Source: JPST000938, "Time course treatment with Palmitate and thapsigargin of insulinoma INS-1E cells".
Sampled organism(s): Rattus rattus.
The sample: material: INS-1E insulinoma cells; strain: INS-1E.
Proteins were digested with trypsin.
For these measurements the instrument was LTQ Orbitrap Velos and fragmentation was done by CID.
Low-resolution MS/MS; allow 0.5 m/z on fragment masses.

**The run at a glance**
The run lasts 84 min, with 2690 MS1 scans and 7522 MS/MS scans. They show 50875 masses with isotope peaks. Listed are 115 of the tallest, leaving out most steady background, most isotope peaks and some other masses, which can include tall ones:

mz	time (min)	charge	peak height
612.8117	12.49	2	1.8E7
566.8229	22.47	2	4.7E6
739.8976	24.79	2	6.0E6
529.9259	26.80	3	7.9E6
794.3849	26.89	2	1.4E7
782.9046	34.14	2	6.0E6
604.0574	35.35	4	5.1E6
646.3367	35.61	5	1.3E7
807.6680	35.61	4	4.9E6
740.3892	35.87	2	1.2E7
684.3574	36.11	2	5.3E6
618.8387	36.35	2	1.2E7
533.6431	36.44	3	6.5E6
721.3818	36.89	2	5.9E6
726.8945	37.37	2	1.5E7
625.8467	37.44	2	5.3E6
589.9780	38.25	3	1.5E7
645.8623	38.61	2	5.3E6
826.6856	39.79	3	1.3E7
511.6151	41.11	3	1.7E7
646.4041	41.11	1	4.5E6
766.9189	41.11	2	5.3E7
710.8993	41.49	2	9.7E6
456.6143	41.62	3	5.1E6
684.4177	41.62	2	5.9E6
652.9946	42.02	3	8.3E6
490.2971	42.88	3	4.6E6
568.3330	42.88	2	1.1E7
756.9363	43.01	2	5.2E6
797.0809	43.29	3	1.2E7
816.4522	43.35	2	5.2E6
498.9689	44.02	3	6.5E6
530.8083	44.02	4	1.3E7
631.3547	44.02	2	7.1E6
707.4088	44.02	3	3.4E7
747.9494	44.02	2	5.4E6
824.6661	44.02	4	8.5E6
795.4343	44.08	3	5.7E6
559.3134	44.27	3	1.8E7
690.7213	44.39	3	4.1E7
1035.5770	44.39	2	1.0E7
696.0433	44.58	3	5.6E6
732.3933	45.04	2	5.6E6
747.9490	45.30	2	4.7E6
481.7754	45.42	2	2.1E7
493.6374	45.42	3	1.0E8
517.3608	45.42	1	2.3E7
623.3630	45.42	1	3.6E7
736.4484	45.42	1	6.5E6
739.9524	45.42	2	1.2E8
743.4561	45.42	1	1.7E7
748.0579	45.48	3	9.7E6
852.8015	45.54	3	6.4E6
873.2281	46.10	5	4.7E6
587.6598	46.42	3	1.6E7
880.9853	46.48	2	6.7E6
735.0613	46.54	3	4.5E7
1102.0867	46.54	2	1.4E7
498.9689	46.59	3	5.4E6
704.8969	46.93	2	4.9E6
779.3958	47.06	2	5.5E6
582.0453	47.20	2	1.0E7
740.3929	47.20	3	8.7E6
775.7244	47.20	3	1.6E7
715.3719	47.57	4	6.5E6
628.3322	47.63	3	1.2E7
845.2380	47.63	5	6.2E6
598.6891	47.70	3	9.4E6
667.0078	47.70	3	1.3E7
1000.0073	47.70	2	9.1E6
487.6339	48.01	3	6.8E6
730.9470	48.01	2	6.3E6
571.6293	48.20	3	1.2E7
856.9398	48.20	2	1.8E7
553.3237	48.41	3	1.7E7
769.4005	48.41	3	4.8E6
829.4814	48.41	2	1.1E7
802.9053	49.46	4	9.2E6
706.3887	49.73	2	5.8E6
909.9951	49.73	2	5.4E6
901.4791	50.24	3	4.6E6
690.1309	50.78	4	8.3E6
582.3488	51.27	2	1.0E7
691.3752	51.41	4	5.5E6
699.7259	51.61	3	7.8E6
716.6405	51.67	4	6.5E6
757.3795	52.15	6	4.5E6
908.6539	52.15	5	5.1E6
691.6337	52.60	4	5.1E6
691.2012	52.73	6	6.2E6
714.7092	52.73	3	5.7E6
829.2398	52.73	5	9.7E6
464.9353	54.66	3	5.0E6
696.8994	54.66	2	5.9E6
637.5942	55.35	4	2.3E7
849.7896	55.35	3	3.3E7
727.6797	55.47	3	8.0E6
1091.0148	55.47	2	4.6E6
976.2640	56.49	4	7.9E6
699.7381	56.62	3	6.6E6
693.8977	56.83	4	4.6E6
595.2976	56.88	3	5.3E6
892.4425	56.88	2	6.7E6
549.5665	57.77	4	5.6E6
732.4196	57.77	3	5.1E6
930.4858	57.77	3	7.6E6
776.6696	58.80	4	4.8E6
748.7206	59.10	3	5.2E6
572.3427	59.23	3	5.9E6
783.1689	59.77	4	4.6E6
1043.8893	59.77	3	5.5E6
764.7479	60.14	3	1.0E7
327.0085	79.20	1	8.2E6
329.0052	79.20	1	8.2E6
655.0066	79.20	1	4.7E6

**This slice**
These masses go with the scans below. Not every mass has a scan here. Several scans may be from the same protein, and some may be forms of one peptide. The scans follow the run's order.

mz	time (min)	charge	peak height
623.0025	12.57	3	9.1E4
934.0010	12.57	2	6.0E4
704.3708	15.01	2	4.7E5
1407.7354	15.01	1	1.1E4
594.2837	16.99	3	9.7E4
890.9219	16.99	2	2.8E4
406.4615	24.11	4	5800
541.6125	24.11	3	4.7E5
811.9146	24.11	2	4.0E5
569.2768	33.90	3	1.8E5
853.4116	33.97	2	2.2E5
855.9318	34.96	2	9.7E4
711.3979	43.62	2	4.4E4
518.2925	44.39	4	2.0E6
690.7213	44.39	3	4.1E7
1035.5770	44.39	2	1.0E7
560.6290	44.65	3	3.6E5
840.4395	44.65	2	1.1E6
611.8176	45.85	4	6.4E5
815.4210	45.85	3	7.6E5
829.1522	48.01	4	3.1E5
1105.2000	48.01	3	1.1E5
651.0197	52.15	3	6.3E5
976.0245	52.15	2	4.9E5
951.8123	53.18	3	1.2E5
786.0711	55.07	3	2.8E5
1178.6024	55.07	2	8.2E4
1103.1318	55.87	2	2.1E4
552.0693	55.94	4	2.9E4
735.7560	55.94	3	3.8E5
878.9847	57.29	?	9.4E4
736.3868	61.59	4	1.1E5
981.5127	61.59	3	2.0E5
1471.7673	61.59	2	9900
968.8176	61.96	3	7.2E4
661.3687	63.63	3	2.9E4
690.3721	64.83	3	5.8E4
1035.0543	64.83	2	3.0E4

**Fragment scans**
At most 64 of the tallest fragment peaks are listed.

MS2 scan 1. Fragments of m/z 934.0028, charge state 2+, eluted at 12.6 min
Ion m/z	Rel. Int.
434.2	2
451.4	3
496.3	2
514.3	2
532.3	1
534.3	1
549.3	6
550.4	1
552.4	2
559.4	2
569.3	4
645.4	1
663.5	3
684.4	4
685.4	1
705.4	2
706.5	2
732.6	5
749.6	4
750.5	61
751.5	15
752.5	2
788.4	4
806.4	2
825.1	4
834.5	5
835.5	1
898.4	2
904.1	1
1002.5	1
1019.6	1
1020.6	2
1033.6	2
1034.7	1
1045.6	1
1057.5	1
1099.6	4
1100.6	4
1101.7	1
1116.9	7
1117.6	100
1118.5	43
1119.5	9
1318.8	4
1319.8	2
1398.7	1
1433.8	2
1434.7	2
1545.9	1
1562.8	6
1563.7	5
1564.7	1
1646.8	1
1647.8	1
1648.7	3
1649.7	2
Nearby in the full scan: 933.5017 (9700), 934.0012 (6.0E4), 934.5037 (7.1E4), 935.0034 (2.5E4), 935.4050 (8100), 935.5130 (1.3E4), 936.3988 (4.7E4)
Marked peaks: 451.4 = y1 +K(itraq8); 552.4 = y2 +T; 750.5 = y4 +PT; 1033.6 = y7 +PAD; 1318.8 = y9 +RE; 549.3 = b2 +(itraq8)-ED; 705.4 = b3 +R; 834.5 = b4 +E; 1002.5 = b6 +PA; 1117.6 = b7 +D; 559.4 = b7²⁺; 732.6 = y4-H2O; 1099.6 = b7-H2O; 1398.7 = b10-H2O; 550.4 = b2 M+1; 751.5 = y4 M+1; 835.5 = b4 M+1; 1034.7 = y7 M+1; 1118.5 = b7 M+1; 1319.8 = y9 M+1
Interpretation: (itraq8)-EDREPADPTTK(itraq8)
Probability: 0.99
Close rivals: -

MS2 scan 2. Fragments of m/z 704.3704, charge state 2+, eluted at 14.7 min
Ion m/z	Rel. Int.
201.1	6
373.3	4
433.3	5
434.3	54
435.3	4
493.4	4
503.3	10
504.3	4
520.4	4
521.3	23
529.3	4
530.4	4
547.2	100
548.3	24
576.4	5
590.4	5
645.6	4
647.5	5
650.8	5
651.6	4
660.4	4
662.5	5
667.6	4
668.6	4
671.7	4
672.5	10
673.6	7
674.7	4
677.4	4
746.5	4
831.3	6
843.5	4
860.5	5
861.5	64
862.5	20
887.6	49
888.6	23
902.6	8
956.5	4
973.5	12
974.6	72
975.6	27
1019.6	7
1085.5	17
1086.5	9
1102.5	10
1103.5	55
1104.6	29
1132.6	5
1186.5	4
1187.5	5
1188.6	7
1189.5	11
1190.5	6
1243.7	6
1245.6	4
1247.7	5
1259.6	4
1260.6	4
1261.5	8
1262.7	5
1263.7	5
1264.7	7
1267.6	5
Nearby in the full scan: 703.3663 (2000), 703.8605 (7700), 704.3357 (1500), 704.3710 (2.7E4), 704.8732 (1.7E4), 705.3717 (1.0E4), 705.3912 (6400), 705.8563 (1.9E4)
Marked peaks: 547.2 = y5; 662.5 = y6 +D; 887.6 = y8 +PQ; 974.6 = y9 +S; 434.3 = b1 +(itraq8)-E; 521.3 = b2 +S; 746.5 = b4 +PQ; 861.5 = b5 +D; 1019.6 = b7 +SA; 1132.6 = b8 +I; 956.5 = y9-H2O; 503.3 = b2-H2O; 843.5 = b5-H2O; 493.4 = a2; 590.4 = a3; 435.3 = b1 M+1; 504.3 = b2-H2O M+1; 548.3 = y5 M+1; 862.5 = b5 M+1; 888.6 = y8 M+1; 975.6 = y9 M+1
Interpretation: (itraq8)-ESPQDSAITR
Probability: 0.99
Close rivals: -

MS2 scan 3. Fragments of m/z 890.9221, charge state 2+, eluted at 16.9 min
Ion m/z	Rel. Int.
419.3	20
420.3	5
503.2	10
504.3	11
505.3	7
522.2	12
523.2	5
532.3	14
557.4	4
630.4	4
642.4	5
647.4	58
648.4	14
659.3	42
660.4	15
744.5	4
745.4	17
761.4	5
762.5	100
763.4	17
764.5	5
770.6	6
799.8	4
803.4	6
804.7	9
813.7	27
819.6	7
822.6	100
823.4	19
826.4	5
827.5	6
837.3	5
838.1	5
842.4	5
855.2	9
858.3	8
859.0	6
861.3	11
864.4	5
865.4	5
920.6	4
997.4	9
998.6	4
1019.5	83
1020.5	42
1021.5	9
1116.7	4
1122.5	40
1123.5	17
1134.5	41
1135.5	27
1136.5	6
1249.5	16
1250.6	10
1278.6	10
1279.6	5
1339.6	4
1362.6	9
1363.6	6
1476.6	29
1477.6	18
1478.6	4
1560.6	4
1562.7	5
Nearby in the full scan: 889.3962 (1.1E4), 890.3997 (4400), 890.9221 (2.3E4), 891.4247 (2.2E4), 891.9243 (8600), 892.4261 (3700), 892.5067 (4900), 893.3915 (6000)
Marked peaks: 503.2 = y4; 659.3 = y5 +R; 861.3 = y7 +SD; 1019.5 = y9 +GT; 1134.5 = y10 +D; 1249.5 = y11 +D; 1362.6 = y12 +I; 419.3 = b1 +(itraq8)-N; 532.3 = b2 +I; 647.4 = b3 +D; 762.5 = b4 +D; 920.6 = b6 +GT; 1122.5 = b8 +SD; 1278.6 = b9 +R; 813.7 = b12²⁺ +PYS; 642.4 = y5-NH3; 630.4 = b3-NH3; 744.5 = b4-H2O; 745.4 = b4-NH3; 504.3 = a2; 420.3 = b1 M+1; 648.4 = b3 M+1; 660.4 = y5 M+1; 763.4 = b4 M+1; 1020.5 = y9 M+1; 1123.5 = b8 M+1; 1135.5 = y10 M+1; 1250.6 = y11 M+1; 1279.6 = b9 M+1; 1363.6 = y12 M+1
Interpretation: (itraq8)-NIDDGTSDRPYSH
Probability: 0.99
Close rivals: -

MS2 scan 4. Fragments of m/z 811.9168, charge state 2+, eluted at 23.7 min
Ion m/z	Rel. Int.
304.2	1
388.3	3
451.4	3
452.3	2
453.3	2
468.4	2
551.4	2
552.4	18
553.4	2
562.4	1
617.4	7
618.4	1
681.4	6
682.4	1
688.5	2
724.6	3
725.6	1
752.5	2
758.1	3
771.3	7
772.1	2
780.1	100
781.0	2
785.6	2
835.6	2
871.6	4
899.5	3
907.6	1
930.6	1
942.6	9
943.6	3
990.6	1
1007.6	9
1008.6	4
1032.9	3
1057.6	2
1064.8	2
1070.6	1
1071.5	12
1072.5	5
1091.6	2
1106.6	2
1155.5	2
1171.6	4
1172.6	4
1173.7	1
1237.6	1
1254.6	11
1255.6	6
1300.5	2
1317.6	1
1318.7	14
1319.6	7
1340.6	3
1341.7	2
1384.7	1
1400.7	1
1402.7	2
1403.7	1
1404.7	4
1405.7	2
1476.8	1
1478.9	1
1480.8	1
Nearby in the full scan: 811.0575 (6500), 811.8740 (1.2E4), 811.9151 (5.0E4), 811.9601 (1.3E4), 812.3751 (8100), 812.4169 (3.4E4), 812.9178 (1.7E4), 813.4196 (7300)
Marked peaks: 451.4 = y1 +K(itraq8); 552.4 = y2 +T; 724.6 = y4 +GD; 871.6 = y5 +F; 942.6 = y6 +A; 1171.6 = y8 +ND; 681.4 = b3 +(itraq8)-M(ox)ND; 752.5 = b4 +A; 899.5 = b5 +F; 1071.5 = b7 +GD; 1172.6 = b8 +T; 553.4 = y2 M+1; 682.4 = b3 M+1; 725.6 = y4 M+1; 943.6 = y6 M+1; 1072.5 = b7 M+1; 1173.7 = b8 M+1
Interpretation: (itraq8)-M(ox)NDAFGDTK(itraq8)
Probability: 0.99
Close rivals: -

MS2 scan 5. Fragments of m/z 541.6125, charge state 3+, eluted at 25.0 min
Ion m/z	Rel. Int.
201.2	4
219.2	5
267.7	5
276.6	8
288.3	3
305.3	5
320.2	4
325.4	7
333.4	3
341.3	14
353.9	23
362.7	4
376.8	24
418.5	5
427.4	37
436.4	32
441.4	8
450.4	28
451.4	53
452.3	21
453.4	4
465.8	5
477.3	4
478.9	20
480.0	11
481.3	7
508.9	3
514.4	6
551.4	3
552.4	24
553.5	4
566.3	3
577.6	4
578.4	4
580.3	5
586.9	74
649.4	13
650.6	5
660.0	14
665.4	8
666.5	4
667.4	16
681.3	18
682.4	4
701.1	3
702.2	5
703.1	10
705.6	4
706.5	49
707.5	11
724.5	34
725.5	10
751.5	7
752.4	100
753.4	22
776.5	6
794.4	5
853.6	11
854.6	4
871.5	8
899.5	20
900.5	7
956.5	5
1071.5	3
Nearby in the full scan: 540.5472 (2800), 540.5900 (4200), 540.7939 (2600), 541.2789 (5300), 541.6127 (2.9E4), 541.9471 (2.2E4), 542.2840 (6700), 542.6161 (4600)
The same neutral mass as scan 4, at another charge. The peaks in common include scan 4's b3, b4, b5, b7, y1, y2, y4 and y5.
Marked peaks: 451.4 = y1 +K(itraq8); 552.4 = y2 +T; 667.4 = y3 +D; 724.5 = y4 +G; 362.7 = y4²⁺; 871.5 = y5 +F; 436.4 = y5²⁺; 566.3 = b2 +(itraq8)-M(ox)N; 681.3 = b3 +D; 341.3 = b3²⁺; 752.4 = b4 +A; 376.8 = b4²⁺; 899.5 = b5 +F; 450.4 = b5²⁺; 956.5 = b6 +G; 478.9 = b6²⁺; 1071.5 = b7 +D; 649.4 = y3-H2O; 353.9 = y4-H2O²⁺; 427.4 = y5-H2O²⁺; 441.4 = b5-H2O²⁺; 553.5 = y2 M+1; 682.4 = b3 M+1; 725.5 = y4 M+1; 753.4 = b4 M+1; 900.5 = b5 M+1
Interpretation: (itraq8)-M(ox)NDAFGDTK(itraq8)
Probability: 0.99
Close rivals: -

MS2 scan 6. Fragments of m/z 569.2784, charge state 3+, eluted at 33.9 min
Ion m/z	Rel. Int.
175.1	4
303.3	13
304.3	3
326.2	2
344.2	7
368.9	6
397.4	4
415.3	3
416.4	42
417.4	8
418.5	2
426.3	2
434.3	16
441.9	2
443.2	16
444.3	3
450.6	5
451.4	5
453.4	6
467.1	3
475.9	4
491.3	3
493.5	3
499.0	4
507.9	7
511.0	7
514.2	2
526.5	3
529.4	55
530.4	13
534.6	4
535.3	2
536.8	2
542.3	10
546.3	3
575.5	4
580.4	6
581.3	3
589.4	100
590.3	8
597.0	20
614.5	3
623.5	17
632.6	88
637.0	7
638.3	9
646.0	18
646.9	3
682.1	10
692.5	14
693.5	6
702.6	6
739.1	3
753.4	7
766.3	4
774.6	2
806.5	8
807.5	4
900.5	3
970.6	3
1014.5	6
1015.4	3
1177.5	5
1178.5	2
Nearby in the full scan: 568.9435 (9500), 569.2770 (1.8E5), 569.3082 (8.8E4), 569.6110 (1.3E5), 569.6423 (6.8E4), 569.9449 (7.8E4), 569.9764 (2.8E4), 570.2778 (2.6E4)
Marked peaks: 175.1 = y1 +R; 303.3 = y2 +Q; 416.4 = y3 +I; 529.4 = y4 +I; 692.5 = y5 +Y; 806.5 = y6 +N; 434.3 = b1 +(itraq8)-E; 491.3 = b2 +G; 638.3 = b3 +M(ox); 753.4 = b4 +D; 900.5 = b5 +M(ox); 1014.5 = b6 +N; 507.9 = b6²⁺; 1177.5 = b7 +Y; 589.4 = b7²⁺; 646.0 = b8²⁺ +I; 417.4 = y3 M+1; 530.4 = y4 M+1; 807.5 = y6 M+1; 1015.4 = b6 M+1; 1178.5 = b7 M+1
Interpretation: (itraq8)-EGM(ox)DM(ox)NYIIQR
Probability: 0.99
Close rivals: -

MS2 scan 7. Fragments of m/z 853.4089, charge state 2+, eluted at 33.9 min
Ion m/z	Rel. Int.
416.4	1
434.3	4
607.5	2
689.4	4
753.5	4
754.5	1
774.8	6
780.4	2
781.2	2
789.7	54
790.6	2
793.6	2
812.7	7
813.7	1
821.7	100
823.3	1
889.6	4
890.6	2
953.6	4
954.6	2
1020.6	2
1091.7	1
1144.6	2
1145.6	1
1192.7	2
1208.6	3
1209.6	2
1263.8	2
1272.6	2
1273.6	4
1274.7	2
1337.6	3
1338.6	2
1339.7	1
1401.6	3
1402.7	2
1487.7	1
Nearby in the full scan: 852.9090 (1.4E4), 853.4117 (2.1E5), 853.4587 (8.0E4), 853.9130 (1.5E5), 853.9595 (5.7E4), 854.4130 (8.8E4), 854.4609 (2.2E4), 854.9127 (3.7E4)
Same neutral mass as scan 6, in a different charge state and at about the same time. Shared peaks include scan 6's b1, b4 and y3.
Marked peaks: 416.4 = y3 +IQR; 953.6 = y7; 434.3 = b1 +(itraq8)-E; 753.5 = b4 +GM(ox)D; 1273.6 = b8-NH3; 754.5 = b4 M+1; 954.6 = y7 M+1; 1274.7 = b8-NH3 M+1
Interpretation: (itraq8)-EGM(ox)DM(ox)NYIIQR
Probability: 0.90
Close rivals: -

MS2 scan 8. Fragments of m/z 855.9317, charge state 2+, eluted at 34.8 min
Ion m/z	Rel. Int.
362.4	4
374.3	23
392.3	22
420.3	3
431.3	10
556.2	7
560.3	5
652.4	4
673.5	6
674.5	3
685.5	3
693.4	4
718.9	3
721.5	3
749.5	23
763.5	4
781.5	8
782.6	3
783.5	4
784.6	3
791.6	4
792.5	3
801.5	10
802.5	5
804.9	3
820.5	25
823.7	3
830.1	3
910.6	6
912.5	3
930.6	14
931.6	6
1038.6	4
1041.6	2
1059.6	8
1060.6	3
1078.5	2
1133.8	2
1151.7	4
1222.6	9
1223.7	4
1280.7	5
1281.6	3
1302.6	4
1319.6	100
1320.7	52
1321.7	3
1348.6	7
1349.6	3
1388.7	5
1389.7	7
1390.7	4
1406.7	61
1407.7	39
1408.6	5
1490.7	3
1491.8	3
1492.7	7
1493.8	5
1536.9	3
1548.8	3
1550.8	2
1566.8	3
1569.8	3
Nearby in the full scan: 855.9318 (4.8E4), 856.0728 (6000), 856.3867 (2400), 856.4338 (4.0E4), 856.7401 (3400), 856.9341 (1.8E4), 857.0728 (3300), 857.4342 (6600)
Marked peaks: 431.3 = y3 +QQR; 560.3 = y4 +E; 673.5 = y5 +L; 801.5 = y6 +Q; 930.6 = y7 +E; 1059.6 = y8 +E; 1222.6 = y9 +Y; 1319.6 = y10 +P; 392.3 = b1 +(itraq8)-S; 652.4 = b3 +PY; 781.5 = b4 +E; 910.6 = b5 +E; 1038.6 = b6 +Q; 1151.7 = b7 +L; 1280.7 = b8 +E; 1536.9 = b10 +QQ; 783.5 = y6-H2O; 912.5 = y7-H2O; 1041.6 = y8-H2O; 1302.6 = y10-NH3; 763.5 = b4-H2O; 1133.8 = b7-H2O; 674.5 = y5 M+1; 782.6 = b4 M+1; 802.5 = y6 M+1; 931.6 = y7 M+1; 1060.6 = y8 M+1; 1223.7 = y9 M+1; 1281.6 = b8 M+1; 1320.7 = y10 M+1
Interpretation: (itraq8)-SPYEEQLEQQR
Probability: 0.99
Close rivals: -

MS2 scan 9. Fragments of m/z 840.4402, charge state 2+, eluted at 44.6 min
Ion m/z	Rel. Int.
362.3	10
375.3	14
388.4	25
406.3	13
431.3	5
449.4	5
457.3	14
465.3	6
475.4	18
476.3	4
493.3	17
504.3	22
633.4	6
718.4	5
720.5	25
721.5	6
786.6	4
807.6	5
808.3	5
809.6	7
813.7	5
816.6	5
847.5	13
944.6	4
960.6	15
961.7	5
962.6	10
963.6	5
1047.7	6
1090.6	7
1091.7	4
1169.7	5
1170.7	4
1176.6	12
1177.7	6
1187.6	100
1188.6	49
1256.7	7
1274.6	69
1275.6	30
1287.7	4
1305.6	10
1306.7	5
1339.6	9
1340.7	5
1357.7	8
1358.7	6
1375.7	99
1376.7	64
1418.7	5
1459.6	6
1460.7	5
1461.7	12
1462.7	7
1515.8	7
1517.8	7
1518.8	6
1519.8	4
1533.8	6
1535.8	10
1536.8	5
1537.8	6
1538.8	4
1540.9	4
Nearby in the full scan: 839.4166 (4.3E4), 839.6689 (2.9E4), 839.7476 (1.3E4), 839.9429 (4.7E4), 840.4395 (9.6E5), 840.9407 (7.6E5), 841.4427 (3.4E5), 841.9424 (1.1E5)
Marked peaks: 375.3 = y3 +LSR; 504.3 = y4 +E; 633.4 = y5 +E; 720.5 = y6 +S; 962.6 = y8 +EL; 1090.6 = y9 +Q; 1187.6 = y10 +P; 1274.6 = y11 +S; 406.3 = b1 +(itraq8)-T; 493.3 = b2 +S; 718.4 = b4 +PQ; 847.5 = b5 +E; 960.6 = b6 +L; 1047.7 = b7 +S; 1176.6 = b8 +E; 1305.6 = b9 +E; 1418.7 = b10 +L; 944.6 = y8-H2O; 1169.7 = y10-H2O; 1256.7 = y11-H2O; 475.4 = b2-H2O; 1287.7 = b9-H2O; 465.3 = a2; 721.5 = y6 M+1; 961.7 = b6 M+1; 963.6 = y8 M+1; 1091.7 = y9 M+1; 1170.7 = y10-H2O M+1; 1177.7 = b8 M+1; 1188.6 = y10 M+1; 1275.6 = y11 M+1; 1306.7 = b9 M+1
Interpretation: (itraq8)-TSPQELSEELSR
Probability: 0.99
Close rivals: -

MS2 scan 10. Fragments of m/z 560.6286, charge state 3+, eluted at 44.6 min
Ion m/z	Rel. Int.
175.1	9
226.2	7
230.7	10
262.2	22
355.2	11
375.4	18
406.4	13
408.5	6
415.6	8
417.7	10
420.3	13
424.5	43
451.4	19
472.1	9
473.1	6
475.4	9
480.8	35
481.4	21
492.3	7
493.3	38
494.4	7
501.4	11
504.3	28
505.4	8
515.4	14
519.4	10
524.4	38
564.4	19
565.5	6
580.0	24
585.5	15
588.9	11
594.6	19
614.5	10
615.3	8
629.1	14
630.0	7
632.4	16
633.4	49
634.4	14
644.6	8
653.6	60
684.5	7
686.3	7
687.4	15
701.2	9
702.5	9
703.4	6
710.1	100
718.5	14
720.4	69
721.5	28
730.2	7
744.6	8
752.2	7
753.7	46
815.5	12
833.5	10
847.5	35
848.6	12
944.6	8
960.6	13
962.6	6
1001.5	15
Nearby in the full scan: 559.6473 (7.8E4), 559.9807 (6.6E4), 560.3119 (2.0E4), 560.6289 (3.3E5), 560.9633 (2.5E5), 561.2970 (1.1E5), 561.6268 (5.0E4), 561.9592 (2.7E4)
The same neutral mass as scan 9, in a different charge state and at about the same time. The peaks in common include scan 9's b4, b5, b6, y3, y4, y5, y6 and y8.
Marked peaks: 175.1 = y1 +R; 262.2 = y2 +S; 375.4 = y3 +L; 504.3 = y4 +E; 633.4 = y5 +E; 720.4 = y6 +S; 833.5 = y7 +L; 962.6 = y8 +E; 594.6 = y10²⁺ +PQ; 406.4 = b1 +(itraq8)-T; 493.3 = b2 +S; 718.5 = b4 +PQ; 847.5 = b5 +E; 424.5 = b5²⁺; 960.6 = b6 +L; 480.8 = b6²⁺; 524.4 = b7²⁺ +S; 588.9 = b8²⁺ +E; 653.6 = b9²⁺ +E; 710.1 = b10²⁺ +L; 753.7 = b11²⁺ +S; 815.5 = y7-H2O; 944.6 = y8-H2O; 585.5 = y10-H2O²⁺; 475.4 = b2-H2O; 472.1 = b6-H2O²⁺; 515.4 = b7-H2O²⁺; 580.0 = b8-H2O²⁺; 644.6 = b9-H2O²⁺; 744.6 = b11-H2O²⁺; 494.4 = b2 M+1; 505.4 = y4 M+1; 634.4 = y5 M+1; 721.5 = y6 M+1; 848.6 = b5 M+1
Interpretation: (itraq8)-TSPQELSEELSR
Probability: 0.99
Close rivals: -

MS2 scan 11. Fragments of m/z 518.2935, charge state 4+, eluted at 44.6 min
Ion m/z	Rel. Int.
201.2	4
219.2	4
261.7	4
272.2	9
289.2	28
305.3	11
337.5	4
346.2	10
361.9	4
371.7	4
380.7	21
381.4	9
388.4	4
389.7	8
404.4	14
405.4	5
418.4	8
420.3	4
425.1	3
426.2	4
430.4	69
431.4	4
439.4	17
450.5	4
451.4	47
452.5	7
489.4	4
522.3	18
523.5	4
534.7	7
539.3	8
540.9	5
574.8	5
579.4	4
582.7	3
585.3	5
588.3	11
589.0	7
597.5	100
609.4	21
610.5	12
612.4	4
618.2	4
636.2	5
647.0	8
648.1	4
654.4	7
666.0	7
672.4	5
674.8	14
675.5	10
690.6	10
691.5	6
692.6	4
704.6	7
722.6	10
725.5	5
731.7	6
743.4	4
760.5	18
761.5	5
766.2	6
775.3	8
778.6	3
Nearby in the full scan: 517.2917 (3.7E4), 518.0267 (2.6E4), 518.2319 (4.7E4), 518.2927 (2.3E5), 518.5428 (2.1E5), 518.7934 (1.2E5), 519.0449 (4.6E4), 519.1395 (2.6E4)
Marked peaks: 451.4 = y1 +K(itraq8); 522.3 = y2 +A; 609.4 = y3 +S; 305.3 = y3²⁺; 722.6 = y4 +L; 597.5 = y9²⁺; 647.0 = y10²⁺ +V; 690.6 = y11²⁺ +S; 346.2 = b3²⁺ +(ac)-SEK(itraq8); 778.6 = b4 +S; 389.7 = b4²⁺; 439.4 = b5²⁺ +V; 674.8 = b10²⁺; 760.5 = b4-H2O; 430.4 = b5-H2O²⁺; 452.5 = y1 M+1; 523.5 = y2 M+1
Interpretation: (ac)-SEK(itraq8)SVEAAAELSAK(itraq8)
Probability: 0.99
Close rivals: -

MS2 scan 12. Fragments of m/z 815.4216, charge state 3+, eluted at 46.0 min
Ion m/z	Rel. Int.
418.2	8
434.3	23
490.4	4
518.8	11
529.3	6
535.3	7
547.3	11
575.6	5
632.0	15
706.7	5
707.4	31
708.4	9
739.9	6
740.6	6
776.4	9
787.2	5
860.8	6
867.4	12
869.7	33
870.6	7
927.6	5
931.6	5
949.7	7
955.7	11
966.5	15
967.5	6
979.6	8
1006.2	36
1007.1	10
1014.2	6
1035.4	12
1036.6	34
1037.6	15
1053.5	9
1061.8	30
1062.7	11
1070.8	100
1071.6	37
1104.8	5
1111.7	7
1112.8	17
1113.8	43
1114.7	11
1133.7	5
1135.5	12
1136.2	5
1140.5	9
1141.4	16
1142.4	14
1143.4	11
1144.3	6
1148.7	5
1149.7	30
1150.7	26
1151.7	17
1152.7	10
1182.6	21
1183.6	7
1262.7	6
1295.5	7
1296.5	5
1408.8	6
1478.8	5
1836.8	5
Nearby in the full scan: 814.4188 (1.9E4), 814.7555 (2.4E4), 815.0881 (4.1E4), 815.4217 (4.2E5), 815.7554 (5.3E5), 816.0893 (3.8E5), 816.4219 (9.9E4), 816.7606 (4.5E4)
Marked peaks: 418.2 = y3 +NER; 547.3 = y4 +E; 979.6 = y5 +K(itraq8); 490.4 = y5²⁺; 1036.6 = y6 +G; 518.8 = y6²⁺; 1149.7 = y7 +L; 575.6 = y7²⁺; 1262.7 = y8 +L; 632.0 = y8²⁺; 1478.8 = y10 +SE; 739.9 = y10²⁺; 869.7 = y12²⁺ +C(cam)V; 955.7 = y14²⁺ +GD; 1006.2 = y15²⁺ +T; 434.3 = b1 +(itraq8)-E; 535.3 = b2 +T; 707.4 = b4 +GD; 867.4 = b5 +C(cam); 966.5 = b6 +V; 1053.5 = b7 +S; 1182.6 = b8 +E; 1408.8 = b10 +LL; 949.7 = b12²⁺ +GK(itraq8); 1014.2 = b13²⁺ +E; 1070.8 = b14²⁺ +N; 1135.5 = b15²⁺ +E; 529.3 = y4-H2O; 1035.4 = b7-H2O; 708.4 = b4 M+1; 967.5 = b6 M+1; 1037.6 = y6 M+1; 1150.7 = y7 M+1; 1183.6 = b8 M+1
Interpretation: (itraq8)-ETGDC(cam)VSELLGK(itraq8)ENER
Probability: 0.99
Close rivals: -

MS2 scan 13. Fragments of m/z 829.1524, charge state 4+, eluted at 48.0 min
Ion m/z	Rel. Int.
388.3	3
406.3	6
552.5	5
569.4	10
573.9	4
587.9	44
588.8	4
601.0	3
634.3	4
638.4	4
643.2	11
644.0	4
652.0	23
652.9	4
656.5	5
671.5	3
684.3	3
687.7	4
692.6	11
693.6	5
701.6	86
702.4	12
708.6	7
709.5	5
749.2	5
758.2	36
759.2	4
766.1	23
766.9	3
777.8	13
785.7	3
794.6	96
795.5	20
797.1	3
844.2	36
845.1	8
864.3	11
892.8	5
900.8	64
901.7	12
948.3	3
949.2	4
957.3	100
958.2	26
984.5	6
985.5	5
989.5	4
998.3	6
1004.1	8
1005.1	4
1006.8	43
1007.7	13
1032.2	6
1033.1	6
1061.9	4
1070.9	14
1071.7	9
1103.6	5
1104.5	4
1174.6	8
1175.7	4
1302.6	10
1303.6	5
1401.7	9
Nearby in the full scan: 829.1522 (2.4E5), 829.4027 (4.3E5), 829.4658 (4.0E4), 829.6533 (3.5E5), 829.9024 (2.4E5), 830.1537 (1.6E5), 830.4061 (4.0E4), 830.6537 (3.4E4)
Marked peaks: 984.5 = y7; 766.1 = y9²⁺ +NK(itraq8); 794.6 = y10²⁺ +G; 844.2 = y11²⁺ +V; 900.8 = y12²⁺ +L; 957.3 = y13²⁺ +I; 1006.8 = y14²⁺ +V; 1070.9 = y15²⁺ +Q; 406.3 = b1 +(itraq8)-T; 569.4 = b2 +Y; 656.5 = b3 +S; 989.5 = b5 +W(diox)D; 1103.6 = b6 +N; 1174.6 = b7 +A; 587.9 = b7²⁺; 1302.6 = b8 +Q; 652.0 = b8²⁺; 1401.7 = b9 +V; 701.6 = b9²⁺; 758.2 = b10²⁺ +I; 864.3 = b12²⁺ +LV; 1104.5 = b6 M+1; 1175.7 = b7 M+1; 1303.6 = b8 M+1
Interpretation: (itraq8)-TYSW(diox)DNAQVILVGNK(itraq8)C(cam)DM(ox)EEER
Probability: 0.85
Close rivals: anything else, 0.15

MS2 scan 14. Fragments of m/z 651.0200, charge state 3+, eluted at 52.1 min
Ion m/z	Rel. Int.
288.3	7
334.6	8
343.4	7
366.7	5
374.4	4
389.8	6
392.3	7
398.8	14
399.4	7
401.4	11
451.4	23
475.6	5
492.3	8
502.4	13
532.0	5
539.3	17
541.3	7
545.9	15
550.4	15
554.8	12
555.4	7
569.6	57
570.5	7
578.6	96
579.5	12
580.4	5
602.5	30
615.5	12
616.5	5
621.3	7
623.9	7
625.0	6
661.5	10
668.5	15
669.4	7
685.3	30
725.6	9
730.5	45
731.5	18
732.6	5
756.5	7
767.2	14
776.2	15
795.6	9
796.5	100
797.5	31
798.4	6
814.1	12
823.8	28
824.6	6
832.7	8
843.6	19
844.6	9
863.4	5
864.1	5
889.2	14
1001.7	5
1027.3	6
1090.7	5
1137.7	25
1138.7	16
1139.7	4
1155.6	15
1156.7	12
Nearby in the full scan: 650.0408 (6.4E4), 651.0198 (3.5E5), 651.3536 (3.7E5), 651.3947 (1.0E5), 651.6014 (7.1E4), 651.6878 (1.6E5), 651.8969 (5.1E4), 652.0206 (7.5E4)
Marked peaks: 288.3 = y2 +IR; 401.4 = y3 +L; 502.4 = y4 +T; 615.5 = y5 +L; 730.5 = y6 +D; 843.6 = y7 +L; 1001.7 = y9 +GT; 1155.6 = y11 +PG; 578.6 = y11²⁺; 392.3 = b1 +(itraq8)-S; 539.3 = b2 +M(ox); 796.5 = b4 +EQ; 398.8 = b4²⁺; 554.8 = b8²⁺; 725.6 = b11²⁺ +LDL; 776.2 = b12²⁺ +T; 832.7 = b13²⁺ +L; 889.2 = b14²⁺ +I; 1137.7 = y11-H2O; 569.6 = y11-H2O²⁺; 545.9 = b8-H2O²⁺; 602.5 = b9-H2O²⁺; 616.5 = y5 M+1; 731.5 = y6 M+1; 797.5 = b4 M+1; 844.6 = y7 M+1; 1138.7 = y11-H2O M+1; 1156.7 = y11 M+1
Interpretation: (itraq8)-SM(ox)EQPGGTLDLTLIR
Probability: 0.99
Close rivals: -

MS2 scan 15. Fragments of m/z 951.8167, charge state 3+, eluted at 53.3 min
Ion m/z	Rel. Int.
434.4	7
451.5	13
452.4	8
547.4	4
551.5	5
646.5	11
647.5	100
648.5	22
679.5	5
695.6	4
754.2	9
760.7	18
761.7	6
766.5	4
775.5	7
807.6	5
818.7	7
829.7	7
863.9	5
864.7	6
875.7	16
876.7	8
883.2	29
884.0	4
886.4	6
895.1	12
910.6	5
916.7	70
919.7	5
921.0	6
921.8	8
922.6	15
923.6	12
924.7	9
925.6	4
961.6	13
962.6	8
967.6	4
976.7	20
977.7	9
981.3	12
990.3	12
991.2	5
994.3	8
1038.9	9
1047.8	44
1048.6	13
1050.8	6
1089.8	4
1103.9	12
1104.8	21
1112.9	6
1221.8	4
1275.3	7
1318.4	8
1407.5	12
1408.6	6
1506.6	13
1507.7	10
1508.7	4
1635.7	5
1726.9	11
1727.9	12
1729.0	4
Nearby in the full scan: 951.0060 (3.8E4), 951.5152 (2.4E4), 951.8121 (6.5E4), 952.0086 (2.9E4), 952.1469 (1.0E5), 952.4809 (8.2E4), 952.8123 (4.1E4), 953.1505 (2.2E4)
Marked peaks: 451.5 = y1 +K(itraq8); 647.5 = y3 +PV; 760.7 = y4 +L; 875.7 = y5 +D; 976.7 = y6 +T; 1089.8 = y7 +I; 1506.6 = b9; 754.2 = b9²⁺; 1635.7 = b10 +E; 818.7 = b10²⁺; 883.2 = b11²⁺ +E; 990.3 = b13²⁺ +IT; 1047.8 = b14²⁺ +D; 1103.9 = b15²⁺ +L; 434.4 = y1-NH3; 981.3 = b13-H2O²⁺; 648.5 = y3 M+1; 761.7 = y4 M+1; 876.7 = y5 M+1; 977.7 = y6 M+1; 1507.7 = b9 M+1
Interpretation: (itraq8)-M(diox)VQQC(cam)C(cam)TYVEEITDLPVK(itraq8)
Probability: 0.85
Close rivals: anything else, 0.15

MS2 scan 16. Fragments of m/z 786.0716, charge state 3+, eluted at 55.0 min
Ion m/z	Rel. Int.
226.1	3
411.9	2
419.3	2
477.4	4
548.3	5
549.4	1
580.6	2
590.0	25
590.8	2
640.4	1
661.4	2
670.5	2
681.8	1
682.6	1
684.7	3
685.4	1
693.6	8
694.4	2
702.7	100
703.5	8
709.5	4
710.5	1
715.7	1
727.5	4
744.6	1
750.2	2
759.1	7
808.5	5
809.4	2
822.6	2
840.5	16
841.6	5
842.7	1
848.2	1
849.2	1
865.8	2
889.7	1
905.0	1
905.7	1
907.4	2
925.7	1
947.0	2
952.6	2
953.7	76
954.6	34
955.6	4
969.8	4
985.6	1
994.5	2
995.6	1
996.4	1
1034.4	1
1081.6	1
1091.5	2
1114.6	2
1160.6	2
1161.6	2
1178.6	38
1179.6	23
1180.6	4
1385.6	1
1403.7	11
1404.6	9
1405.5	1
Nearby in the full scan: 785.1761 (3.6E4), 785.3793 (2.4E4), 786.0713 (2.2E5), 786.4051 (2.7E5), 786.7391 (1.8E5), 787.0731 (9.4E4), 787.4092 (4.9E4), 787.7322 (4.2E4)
Marked peaks: 548.3 = y4; 808.5 = y6 +M(ox)L; 994.5 = y8 +SV; 1178.6 = y10 +PS; 590.0 = y10²⁺; 1403.7 = y12 +PQ; 702.7 = y12²⁺; 759.1 = y13²⁺ +L; 727.5 = b4; 840.5 = b5 +L; 953.7 = b6 +L; 477.4 = b6²⁺; 969.8 = b15²⁺; 693.6 = y12-H2O²⁺; 709.5 = b4-H2O; 549.4 = y4 M+1; 710.5 = b4-H2O M+1; 809.4 = y6 M+1; 841.6 = b5 M+1; 954.6 = b6 M+1; 995.6 = y8 M+1; 1179.6 = y10 M+1; 1404.6 = y12 M+1
Interpretation: (itraq8)-TSFSLLPQPSSVM(ox)LEEDR
Probability: 0.99
Close rivals: -

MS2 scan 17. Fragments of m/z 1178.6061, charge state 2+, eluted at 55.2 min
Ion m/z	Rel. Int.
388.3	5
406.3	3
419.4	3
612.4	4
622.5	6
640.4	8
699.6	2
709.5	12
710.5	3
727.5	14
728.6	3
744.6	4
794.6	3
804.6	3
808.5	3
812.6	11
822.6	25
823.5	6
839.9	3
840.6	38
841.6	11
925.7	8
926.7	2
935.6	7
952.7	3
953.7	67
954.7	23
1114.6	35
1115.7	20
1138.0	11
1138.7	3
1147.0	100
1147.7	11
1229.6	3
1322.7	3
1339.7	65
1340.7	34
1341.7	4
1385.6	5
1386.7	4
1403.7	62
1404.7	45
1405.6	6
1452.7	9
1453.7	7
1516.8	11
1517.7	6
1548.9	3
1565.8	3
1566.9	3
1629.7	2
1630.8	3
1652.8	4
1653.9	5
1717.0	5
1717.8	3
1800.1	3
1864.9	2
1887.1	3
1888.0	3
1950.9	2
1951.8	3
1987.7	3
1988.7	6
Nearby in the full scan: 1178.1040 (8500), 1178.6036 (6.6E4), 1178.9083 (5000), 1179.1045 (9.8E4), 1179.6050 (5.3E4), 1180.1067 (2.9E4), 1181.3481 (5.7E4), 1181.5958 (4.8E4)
The same neutral mass as scan 16, in a different charge state and at about the same time. The peaks in common include that scan's b4, b5, b6, y6 and y12.
Marked peaks: 419.4 = y3 +EDR; 808.5 = y6 +M(ox)LE; 1403.7 = y12; 1516.8 = y13 +L; 1629.7 = y14 +L; 1717.0 = y15 +S; 1950.9 = y17 +SF; 406.3 = b1 +(itraq8)-T; 640.4 = b3 +SF; 727.5 = b4 +S; 840.6 = b5 +L; 953.7 = b6 +L; 1548.9 = b12; 1385.6 = y12-H2O; 622.5 = b3-H2O; 709.5 = b4-H2O; 822.6 = b5-H2O; 935.6 = b6-H2O; 612.4 = a3; 699.6 = a4; 812.6 = a5; 925.7 = a6; 710.5 = b4-H2O M+1; 728.6 = b4 M+1; 841.6 = b5 M+1; 954.7 = b6 M+1; 1404.7 = y12 M+1; 1517.7 = y13 M+1; 1630.8 = y14 M+1; 1717.8 = y15 M+1; 1951.8 = y17 M+1
Interpretation: (itraq8)-TSFSLLPQPSSVM(ox)LEEDR
Probability: 0.90
Close rivals: -

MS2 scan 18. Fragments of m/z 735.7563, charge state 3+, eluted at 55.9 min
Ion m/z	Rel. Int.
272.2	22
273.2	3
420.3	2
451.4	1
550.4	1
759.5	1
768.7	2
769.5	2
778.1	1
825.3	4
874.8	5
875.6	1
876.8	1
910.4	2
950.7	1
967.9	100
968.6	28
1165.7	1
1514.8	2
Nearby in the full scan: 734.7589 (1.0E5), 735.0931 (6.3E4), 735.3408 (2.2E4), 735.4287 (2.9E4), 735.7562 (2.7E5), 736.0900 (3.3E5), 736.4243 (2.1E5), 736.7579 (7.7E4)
Marked peaks: 272.2 = y2 +PR; 420.3 = b1 +(itraq8)-D; 759.5 = b4 +ILI; 1165.7 = b7 +QYD; 768.7 = b10²⁺ +RTL; 825.3 = b11²⁺ +L; 874.8 = b12²⁺ +V; 910.4 = b13²⁺ +A; 967.9 = b14²⁺ +D
Interpretation: (itraq8)-DILIQYDRTLLVADPR
Probability: 0.99
Close rivals: -

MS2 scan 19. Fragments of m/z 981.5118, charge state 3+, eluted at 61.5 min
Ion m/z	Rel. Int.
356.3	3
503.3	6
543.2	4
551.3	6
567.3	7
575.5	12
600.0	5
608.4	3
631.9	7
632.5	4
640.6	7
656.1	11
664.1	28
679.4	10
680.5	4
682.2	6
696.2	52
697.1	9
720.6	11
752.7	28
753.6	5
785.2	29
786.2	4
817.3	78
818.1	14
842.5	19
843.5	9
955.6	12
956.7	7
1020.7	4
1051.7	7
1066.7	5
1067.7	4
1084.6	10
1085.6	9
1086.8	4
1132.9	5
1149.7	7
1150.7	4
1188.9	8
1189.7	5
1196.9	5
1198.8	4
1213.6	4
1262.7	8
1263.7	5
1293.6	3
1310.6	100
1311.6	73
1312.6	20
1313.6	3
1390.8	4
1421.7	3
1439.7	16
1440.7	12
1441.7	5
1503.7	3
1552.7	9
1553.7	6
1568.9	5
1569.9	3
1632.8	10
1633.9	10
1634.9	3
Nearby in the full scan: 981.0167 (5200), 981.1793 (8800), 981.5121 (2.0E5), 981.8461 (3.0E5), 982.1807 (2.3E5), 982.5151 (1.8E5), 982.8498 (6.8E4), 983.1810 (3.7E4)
Marked peaks: 551.3 = y4; 679.4 = y5 +Q; 842.5 = y6 +Y; 955.6 = y7 +L; 1084.6 = y8 +E; 1213.6 = y9 +E; 1310.6 = y10 +P; 656.1 = y10²⁺; 1439.7 = y11 +E; 720.6 = y11²⁺; 1552.7 = y12 +L; 1188.9 = y19²⁺; 567.3 = b2 +(itraq8)-M(ox)D; 1020.7 = b6; 1149.7 = b7 +E; 575.5 = b7²⁺; 1262.7 = b8 +L; 631.9 = b8²⁺; 1390.8 = b9 +Q; 696.2 = b9²⁺; 752.7 = b10²⁺ +L; 1632.8 = b11 +E; 817.3 = b11²⁺; 1132.9 = b16²⁺; 1196.9 = b17²⁺ +Q; 1293.6 = y10-NH3; 1421.7 = y11-H2O; 680.5 = y5 M+1; 843.5 = y6 M+1; 956.7 = y7 M+1; 1150.7 = b7 M+1; 1263.7 = b8 M+1; 1311.6 = y10 M+1; 1440.7 = y11 M+1; 1553.7 = y12 M+1; 1633.9 = b11 M+1
Interpretation: (itraq8)-M(ox)DRALLELQLEPEELYQTFQR
Probability: 0.99
Close rivals: -

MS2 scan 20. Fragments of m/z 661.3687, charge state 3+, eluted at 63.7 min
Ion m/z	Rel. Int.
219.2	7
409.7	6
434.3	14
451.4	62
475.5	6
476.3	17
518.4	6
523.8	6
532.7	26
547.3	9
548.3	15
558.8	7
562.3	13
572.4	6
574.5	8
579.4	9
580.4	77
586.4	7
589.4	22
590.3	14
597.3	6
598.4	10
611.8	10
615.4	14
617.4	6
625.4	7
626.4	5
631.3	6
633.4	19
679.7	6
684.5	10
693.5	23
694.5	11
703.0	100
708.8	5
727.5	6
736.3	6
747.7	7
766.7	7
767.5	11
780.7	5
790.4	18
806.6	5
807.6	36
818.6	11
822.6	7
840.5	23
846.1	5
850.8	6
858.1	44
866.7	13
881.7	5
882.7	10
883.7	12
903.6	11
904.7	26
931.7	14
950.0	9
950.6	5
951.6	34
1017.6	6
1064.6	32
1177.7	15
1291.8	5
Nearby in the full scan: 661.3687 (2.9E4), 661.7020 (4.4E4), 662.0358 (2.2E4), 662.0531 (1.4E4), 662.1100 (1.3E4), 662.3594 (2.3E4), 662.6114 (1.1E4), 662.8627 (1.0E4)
Marked peaks: nothing assigned
Interpretation: unidentified

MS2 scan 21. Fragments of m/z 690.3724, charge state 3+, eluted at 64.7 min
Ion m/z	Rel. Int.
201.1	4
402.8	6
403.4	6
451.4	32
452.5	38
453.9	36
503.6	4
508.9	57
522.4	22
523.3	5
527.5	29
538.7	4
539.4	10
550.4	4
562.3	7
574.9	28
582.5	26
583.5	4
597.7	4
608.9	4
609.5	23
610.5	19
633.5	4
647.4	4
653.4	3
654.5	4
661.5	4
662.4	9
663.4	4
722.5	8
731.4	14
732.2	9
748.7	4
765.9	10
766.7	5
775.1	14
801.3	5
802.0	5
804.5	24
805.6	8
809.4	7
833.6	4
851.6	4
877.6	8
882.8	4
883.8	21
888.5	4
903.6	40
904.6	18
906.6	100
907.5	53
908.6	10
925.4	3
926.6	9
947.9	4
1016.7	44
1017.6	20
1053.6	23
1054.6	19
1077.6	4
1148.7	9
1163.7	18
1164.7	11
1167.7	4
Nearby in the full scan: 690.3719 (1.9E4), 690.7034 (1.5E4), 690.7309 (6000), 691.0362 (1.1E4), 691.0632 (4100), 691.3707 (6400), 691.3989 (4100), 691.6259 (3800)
Marked peaks: 662.4 = y5; 809.4 = y6 +F; 906.6 = y7 +P; 453.9 = y7²⁺; 1053.6 = y8 +F; 527.5 = y8²⁺; 633.5 = y10²⁺ +VL; 562.3 = b2 +(itraq8)-EQ; 804.5 = b4 +LE; 903.6 = b5 +V; 452.5 = b5²⁺; 1016.7 = b6 +L; 508.9 = b6²⁺; 1163.7 = b7 +F; 582.5 = b7²⁺; 883.8 = b12²⁺; 888.5 = y7-H2O; 574.9 = y9-H2O²⁺; 663.4 = y5 M+1; 805.6 = b4 M+1; 904.6 = b5 M+1; 907.5 = y7 M+1; 1017.6 = b6 M+1; 1054.6 = y8 M+1; 1164.7 = b7 M+1
Interpretation: (itraq8)-EQLEVLFPFC(cam)VVER
Probability: 0.99
Close rivals: -

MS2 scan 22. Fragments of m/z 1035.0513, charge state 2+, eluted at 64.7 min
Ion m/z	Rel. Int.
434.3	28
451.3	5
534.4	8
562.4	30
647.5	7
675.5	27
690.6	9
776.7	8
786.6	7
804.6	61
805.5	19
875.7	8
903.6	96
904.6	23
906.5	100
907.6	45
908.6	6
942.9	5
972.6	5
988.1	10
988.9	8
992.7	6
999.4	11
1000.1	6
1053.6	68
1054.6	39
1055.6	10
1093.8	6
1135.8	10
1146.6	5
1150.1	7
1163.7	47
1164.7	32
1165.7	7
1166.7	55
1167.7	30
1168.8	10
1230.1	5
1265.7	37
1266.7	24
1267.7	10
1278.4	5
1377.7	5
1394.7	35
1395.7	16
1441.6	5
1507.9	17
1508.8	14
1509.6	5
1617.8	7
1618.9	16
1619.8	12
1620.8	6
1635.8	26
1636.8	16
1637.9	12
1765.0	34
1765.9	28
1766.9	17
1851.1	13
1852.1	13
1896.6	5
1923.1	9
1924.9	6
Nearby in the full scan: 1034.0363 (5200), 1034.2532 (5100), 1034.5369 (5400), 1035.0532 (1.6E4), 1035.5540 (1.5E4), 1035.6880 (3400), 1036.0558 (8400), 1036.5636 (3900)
The same neutral mass as scan 21, in a different charge state and at about the same time. Recurring here: that scan's b2, b4, b5, b7, y7 and y8.
Marked peaks: 906.5 = y7; 1053.6 = y8 +F; 1166.7 = y9 +L; 1265.7 = y10 +V; 1394.7 = y11 +E; 1507.9 = y12 +L; 1635.8 = y13 +Q; 434.3 = b1 +(itraq8)-E; 562.4 = b2 +Q; 675.5 = b3 +L; 804.6 = b4 +E; 903.6 = b5 +V; 1163.7 = b7 +LF; 1377.7 = y11-NH3; 1617.8 = y13-H2O; 1618.9 = y13-NH3; 786.6 = b4-H2O; 1146.6 = b7-NH3; 534.4 = a2; 647.5 = a3; 805.5 = b4 M+1; 904.6 = b5 M+1; 907.6 = y7 M+1; 1054.6 = y8 M+1; 1164.7 = b7 M+1; 1167.7 = y9 M+1; 1266.7 = y10 M+1; 1395.7 = y11 M+1; 1508.8 = y12 M+1; 1619.8 = y13-NH3 M+1; 1636.8 = y13 M+1
Interpretation: (itraq8)-EQLEVLFPFC(cam)VVER
Probability: 0.99
Close rivals: -

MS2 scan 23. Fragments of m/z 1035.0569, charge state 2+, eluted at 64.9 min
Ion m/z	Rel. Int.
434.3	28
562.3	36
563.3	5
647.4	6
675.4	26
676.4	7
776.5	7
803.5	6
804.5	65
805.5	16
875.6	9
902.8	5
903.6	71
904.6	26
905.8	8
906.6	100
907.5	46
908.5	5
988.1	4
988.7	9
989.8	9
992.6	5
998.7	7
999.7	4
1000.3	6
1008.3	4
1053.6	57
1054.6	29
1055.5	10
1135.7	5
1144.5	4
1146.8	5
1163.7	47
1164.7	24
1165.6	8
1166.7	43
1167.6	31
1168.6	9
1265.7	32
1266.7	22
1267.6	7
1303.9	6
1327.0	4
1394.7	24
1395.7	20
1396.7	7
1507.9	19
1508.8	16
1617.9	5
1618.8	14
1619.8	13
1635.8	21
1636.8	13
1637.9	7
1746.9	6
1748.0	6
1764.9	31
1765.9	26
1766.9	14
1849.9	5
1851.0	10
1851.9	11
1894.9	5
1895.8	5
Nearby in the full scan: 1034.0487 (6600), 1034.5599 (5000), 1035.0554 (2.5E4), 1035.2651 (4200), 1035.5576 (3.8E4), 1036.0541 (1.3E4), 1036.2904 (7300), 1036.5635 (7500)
Same neutral mass as scan 21, in a different charge state and at about the same time. The peaks in common include scan 21's b2, b4, b5, b7, y7 and y8.
Marked peaks: 906.6 = y7; 1053.6 = y8 +F; 1166.7 = y9 +L; 1265.7 = y10 +V; 1394.7 = y11 +E; 1507.9 = y12 +L; 1635.8 = y13 +Q; 434.3 = b1 +(itraq8)-E; 562.3 = b2 +Q; 675.4 = b3 +L; 804.5 = b4 +E; 903.6 = b5 +V; 1163.7 = b7 +LF; 1617.9 = y13-H2O; 1618.8 = y13-NH3; 998.7 = b6-H2O; 1146.8 = b7-NH3; 647.4 = a3; 776.5 = a4; 875.6 = a5; 988.7 = a6; 1135.7 = a7; 563.3 = b2 M+1; 676.4 = b3 M+1; 805.5 = b4 M+1; 904.6 = b5 M+1; 907.5 = y7 M+1; 1054.6 = y8 M+1; 1164.7 = b7 M+1; 1167.6 = y9 M+1; 1266.7 = y10 M+1; 1395.7 = y11 M+1; 1508.8 = y12 M+1; 1619.8 = y13-NH3 M+1; 1636.8 = y13 M+1
Interpretation: (itraq8)-EQLEVLFPFC(cam)VVER
Probability: 0.99
Close rivals: -

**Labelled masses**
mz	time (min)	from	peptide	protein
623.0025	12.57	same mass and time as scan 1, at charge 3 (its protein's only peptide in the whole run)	(itraq8)-EDREPADPTTK(itraq8)	Itpr3 (rests on one peptide)
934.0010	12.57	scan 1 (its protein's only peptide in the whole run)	(itraq8)-EDREPADPTTK(itraq8)	Itpr3 (rests on one peptide)
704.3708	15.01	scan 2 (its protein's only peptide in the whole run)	(itraq8)-ESPQDSAITR	Rabgap1 (rests on one peptide)
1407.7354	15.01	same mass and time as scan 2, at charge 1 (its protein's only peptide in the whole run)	(itraq8)-ESPQDSAITR	Rabgap1 (rests on one peptide)
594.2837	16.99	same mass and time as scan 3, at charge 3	(itraq8)-NIDDGTSDRPYSH	Rpl27
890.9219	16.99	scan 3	(itraq8)-NIDDGTSDRPYSH	Rpl27
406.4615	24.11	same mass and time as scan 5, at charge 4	(itraq8)-M(ox)NDAFGDTK(itraq8)	Trim28
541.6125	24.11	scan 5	(itraq8)-M(ox)NDAFGDTK(itraq8)	Trim28
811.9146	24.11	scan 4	(itraq8)-M(ox)NDAFGDTK(itraq8)	Trim28
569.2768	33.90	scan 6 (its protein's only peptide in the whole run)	(itraq8)-EGM(ox)DM(ox)NYIIQR	Sap30bp (rests on one peptide)
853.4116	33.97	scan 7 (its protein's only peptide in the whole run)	(itraq8)-EGM(ox)DM(ox)NYIIQR	Sap30bp (rests on one peptide)
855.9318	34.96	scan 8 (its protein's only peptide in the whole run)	(itraq8)-SPYEEQLEQQR	Golim4 (rests on one peptide)
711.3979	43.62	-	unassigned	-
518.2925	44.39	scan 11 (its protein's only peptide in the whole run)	(ac)-SEK(itraq8)SVEAAAELSAK(itraq8)	Ptms (rests on one peptide)
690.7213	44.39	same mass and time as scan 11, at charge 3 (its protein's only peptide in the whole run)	(ac)-SEK(itraq8)SVEAAAELSAK(itraq8)	Ptms (rests on one peptide)
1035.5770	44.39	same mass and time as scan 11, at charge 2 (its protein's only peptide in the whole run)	(ac)-SEK(itraq8)SVEAAAELSAK(itraq8)	Ptms (rests on one peptide)
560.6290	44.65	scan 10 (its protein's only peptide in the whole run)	(itraq8)-TSPQELSEELSR	Nedd4l (rests on one peptide)
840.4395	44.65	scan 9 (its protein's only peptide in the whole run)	(itraq8)-TSPQELSEELSR	Nedd4l (rests on one peptide)
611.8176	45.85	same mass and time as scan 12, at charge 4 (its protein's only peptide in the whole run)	(itraq8)-ETGDC(cam)VSELLGK(itraq8)ENER	Rad18 (rests on one peptide)
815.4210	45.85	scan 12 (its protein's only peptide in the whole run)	(itraq8)-ETGDC(cam)VSELLGK(itraq8)ENER	Rad18 (rests on one peptide)
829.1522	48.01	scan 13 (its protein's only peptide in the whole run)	(itraq8)-TYSW(diox)DNAQVILVGNK(itraq8)C(cam)DM(ox)EEER	Rab3b (rests on one peptide)
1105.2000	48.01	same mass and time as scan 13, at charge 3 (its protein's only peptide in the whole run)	(itraq8)-TYSW(diox)DNAQVILVGNK(itraq8)C(cam)DM(ox)EEER	Rab3b (rests on one peptide)
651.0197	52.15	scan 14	(itraq8)-SM(ox)EQPGGTLDLTLIR	Trim28
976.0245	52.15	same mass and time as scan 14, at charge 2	(itraq8)-SM(ox)EQPGGTLDLTLIR	Trim28
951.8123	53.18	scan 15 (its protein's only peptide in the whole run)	(itraq8)-M(diox)VQQC(cam)C(cam)TYVEEITDLPVK(itraq8)	Psmd12 (rests on one peptide)
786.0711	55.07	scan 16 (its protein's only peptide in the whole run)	(itraq8)-TSFSLLPQPSSVM(ox)LEEDR	Zcchc8 (rests on one peptide)
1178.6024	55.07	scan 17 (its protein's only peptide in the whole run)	(itraq8)-TSFSLLPQPSSVM(ox)LEEDR	Zcchc8 (rests on one peptide)
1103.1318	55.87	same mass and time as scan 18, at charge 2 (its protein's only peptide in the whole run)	(itraq8)-DILIQYDRTLLVADPR	Rps16 (rests on one peptide)
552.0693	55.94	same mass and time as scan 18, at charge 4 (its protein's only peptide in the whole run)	(itraq8)-DILIQYDRTLLVADPR	Rps16 (rests on one peptide)
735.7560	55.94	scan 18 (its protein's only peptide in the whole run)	(itraq8)-DILIQYDRTLLVADPR	Rps16 (rests on one peptide)
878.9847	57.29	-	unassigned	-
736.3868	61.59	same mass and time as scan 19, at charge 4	(itraq8)-M(ox)DRALLELQLEPEELYQTFQR	Eef2
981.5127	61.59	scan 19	(itraq8)-M(ox)DRALLELQLEPEELYQTFQR	Eef2
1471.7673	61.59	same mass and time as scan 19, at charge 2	(itraq8)-M(ox)DRALLELQLEPEELYQTFQR	Eef2
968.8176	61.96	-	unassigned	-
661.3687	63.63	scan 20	unassigned	-
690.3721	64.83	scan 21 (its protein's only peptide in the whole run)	(itraq8)-EQLEVLFPFC(cam)VVER	Ric1 (rests on one peptide)
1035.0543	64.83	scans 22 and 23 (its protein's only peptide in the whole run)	(itraq8)-EQLEVLFPFC(cam)VVER	Ric1 (rests on one peptide)

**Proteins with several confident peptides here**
- Scans 4, 5 and 14: 2 peptides of Transcription intermediary factor 1-beta (Trim28, O08629, Rattus norvegicus). These scans cover residues 731-745 and 797-805 of its 835 residues.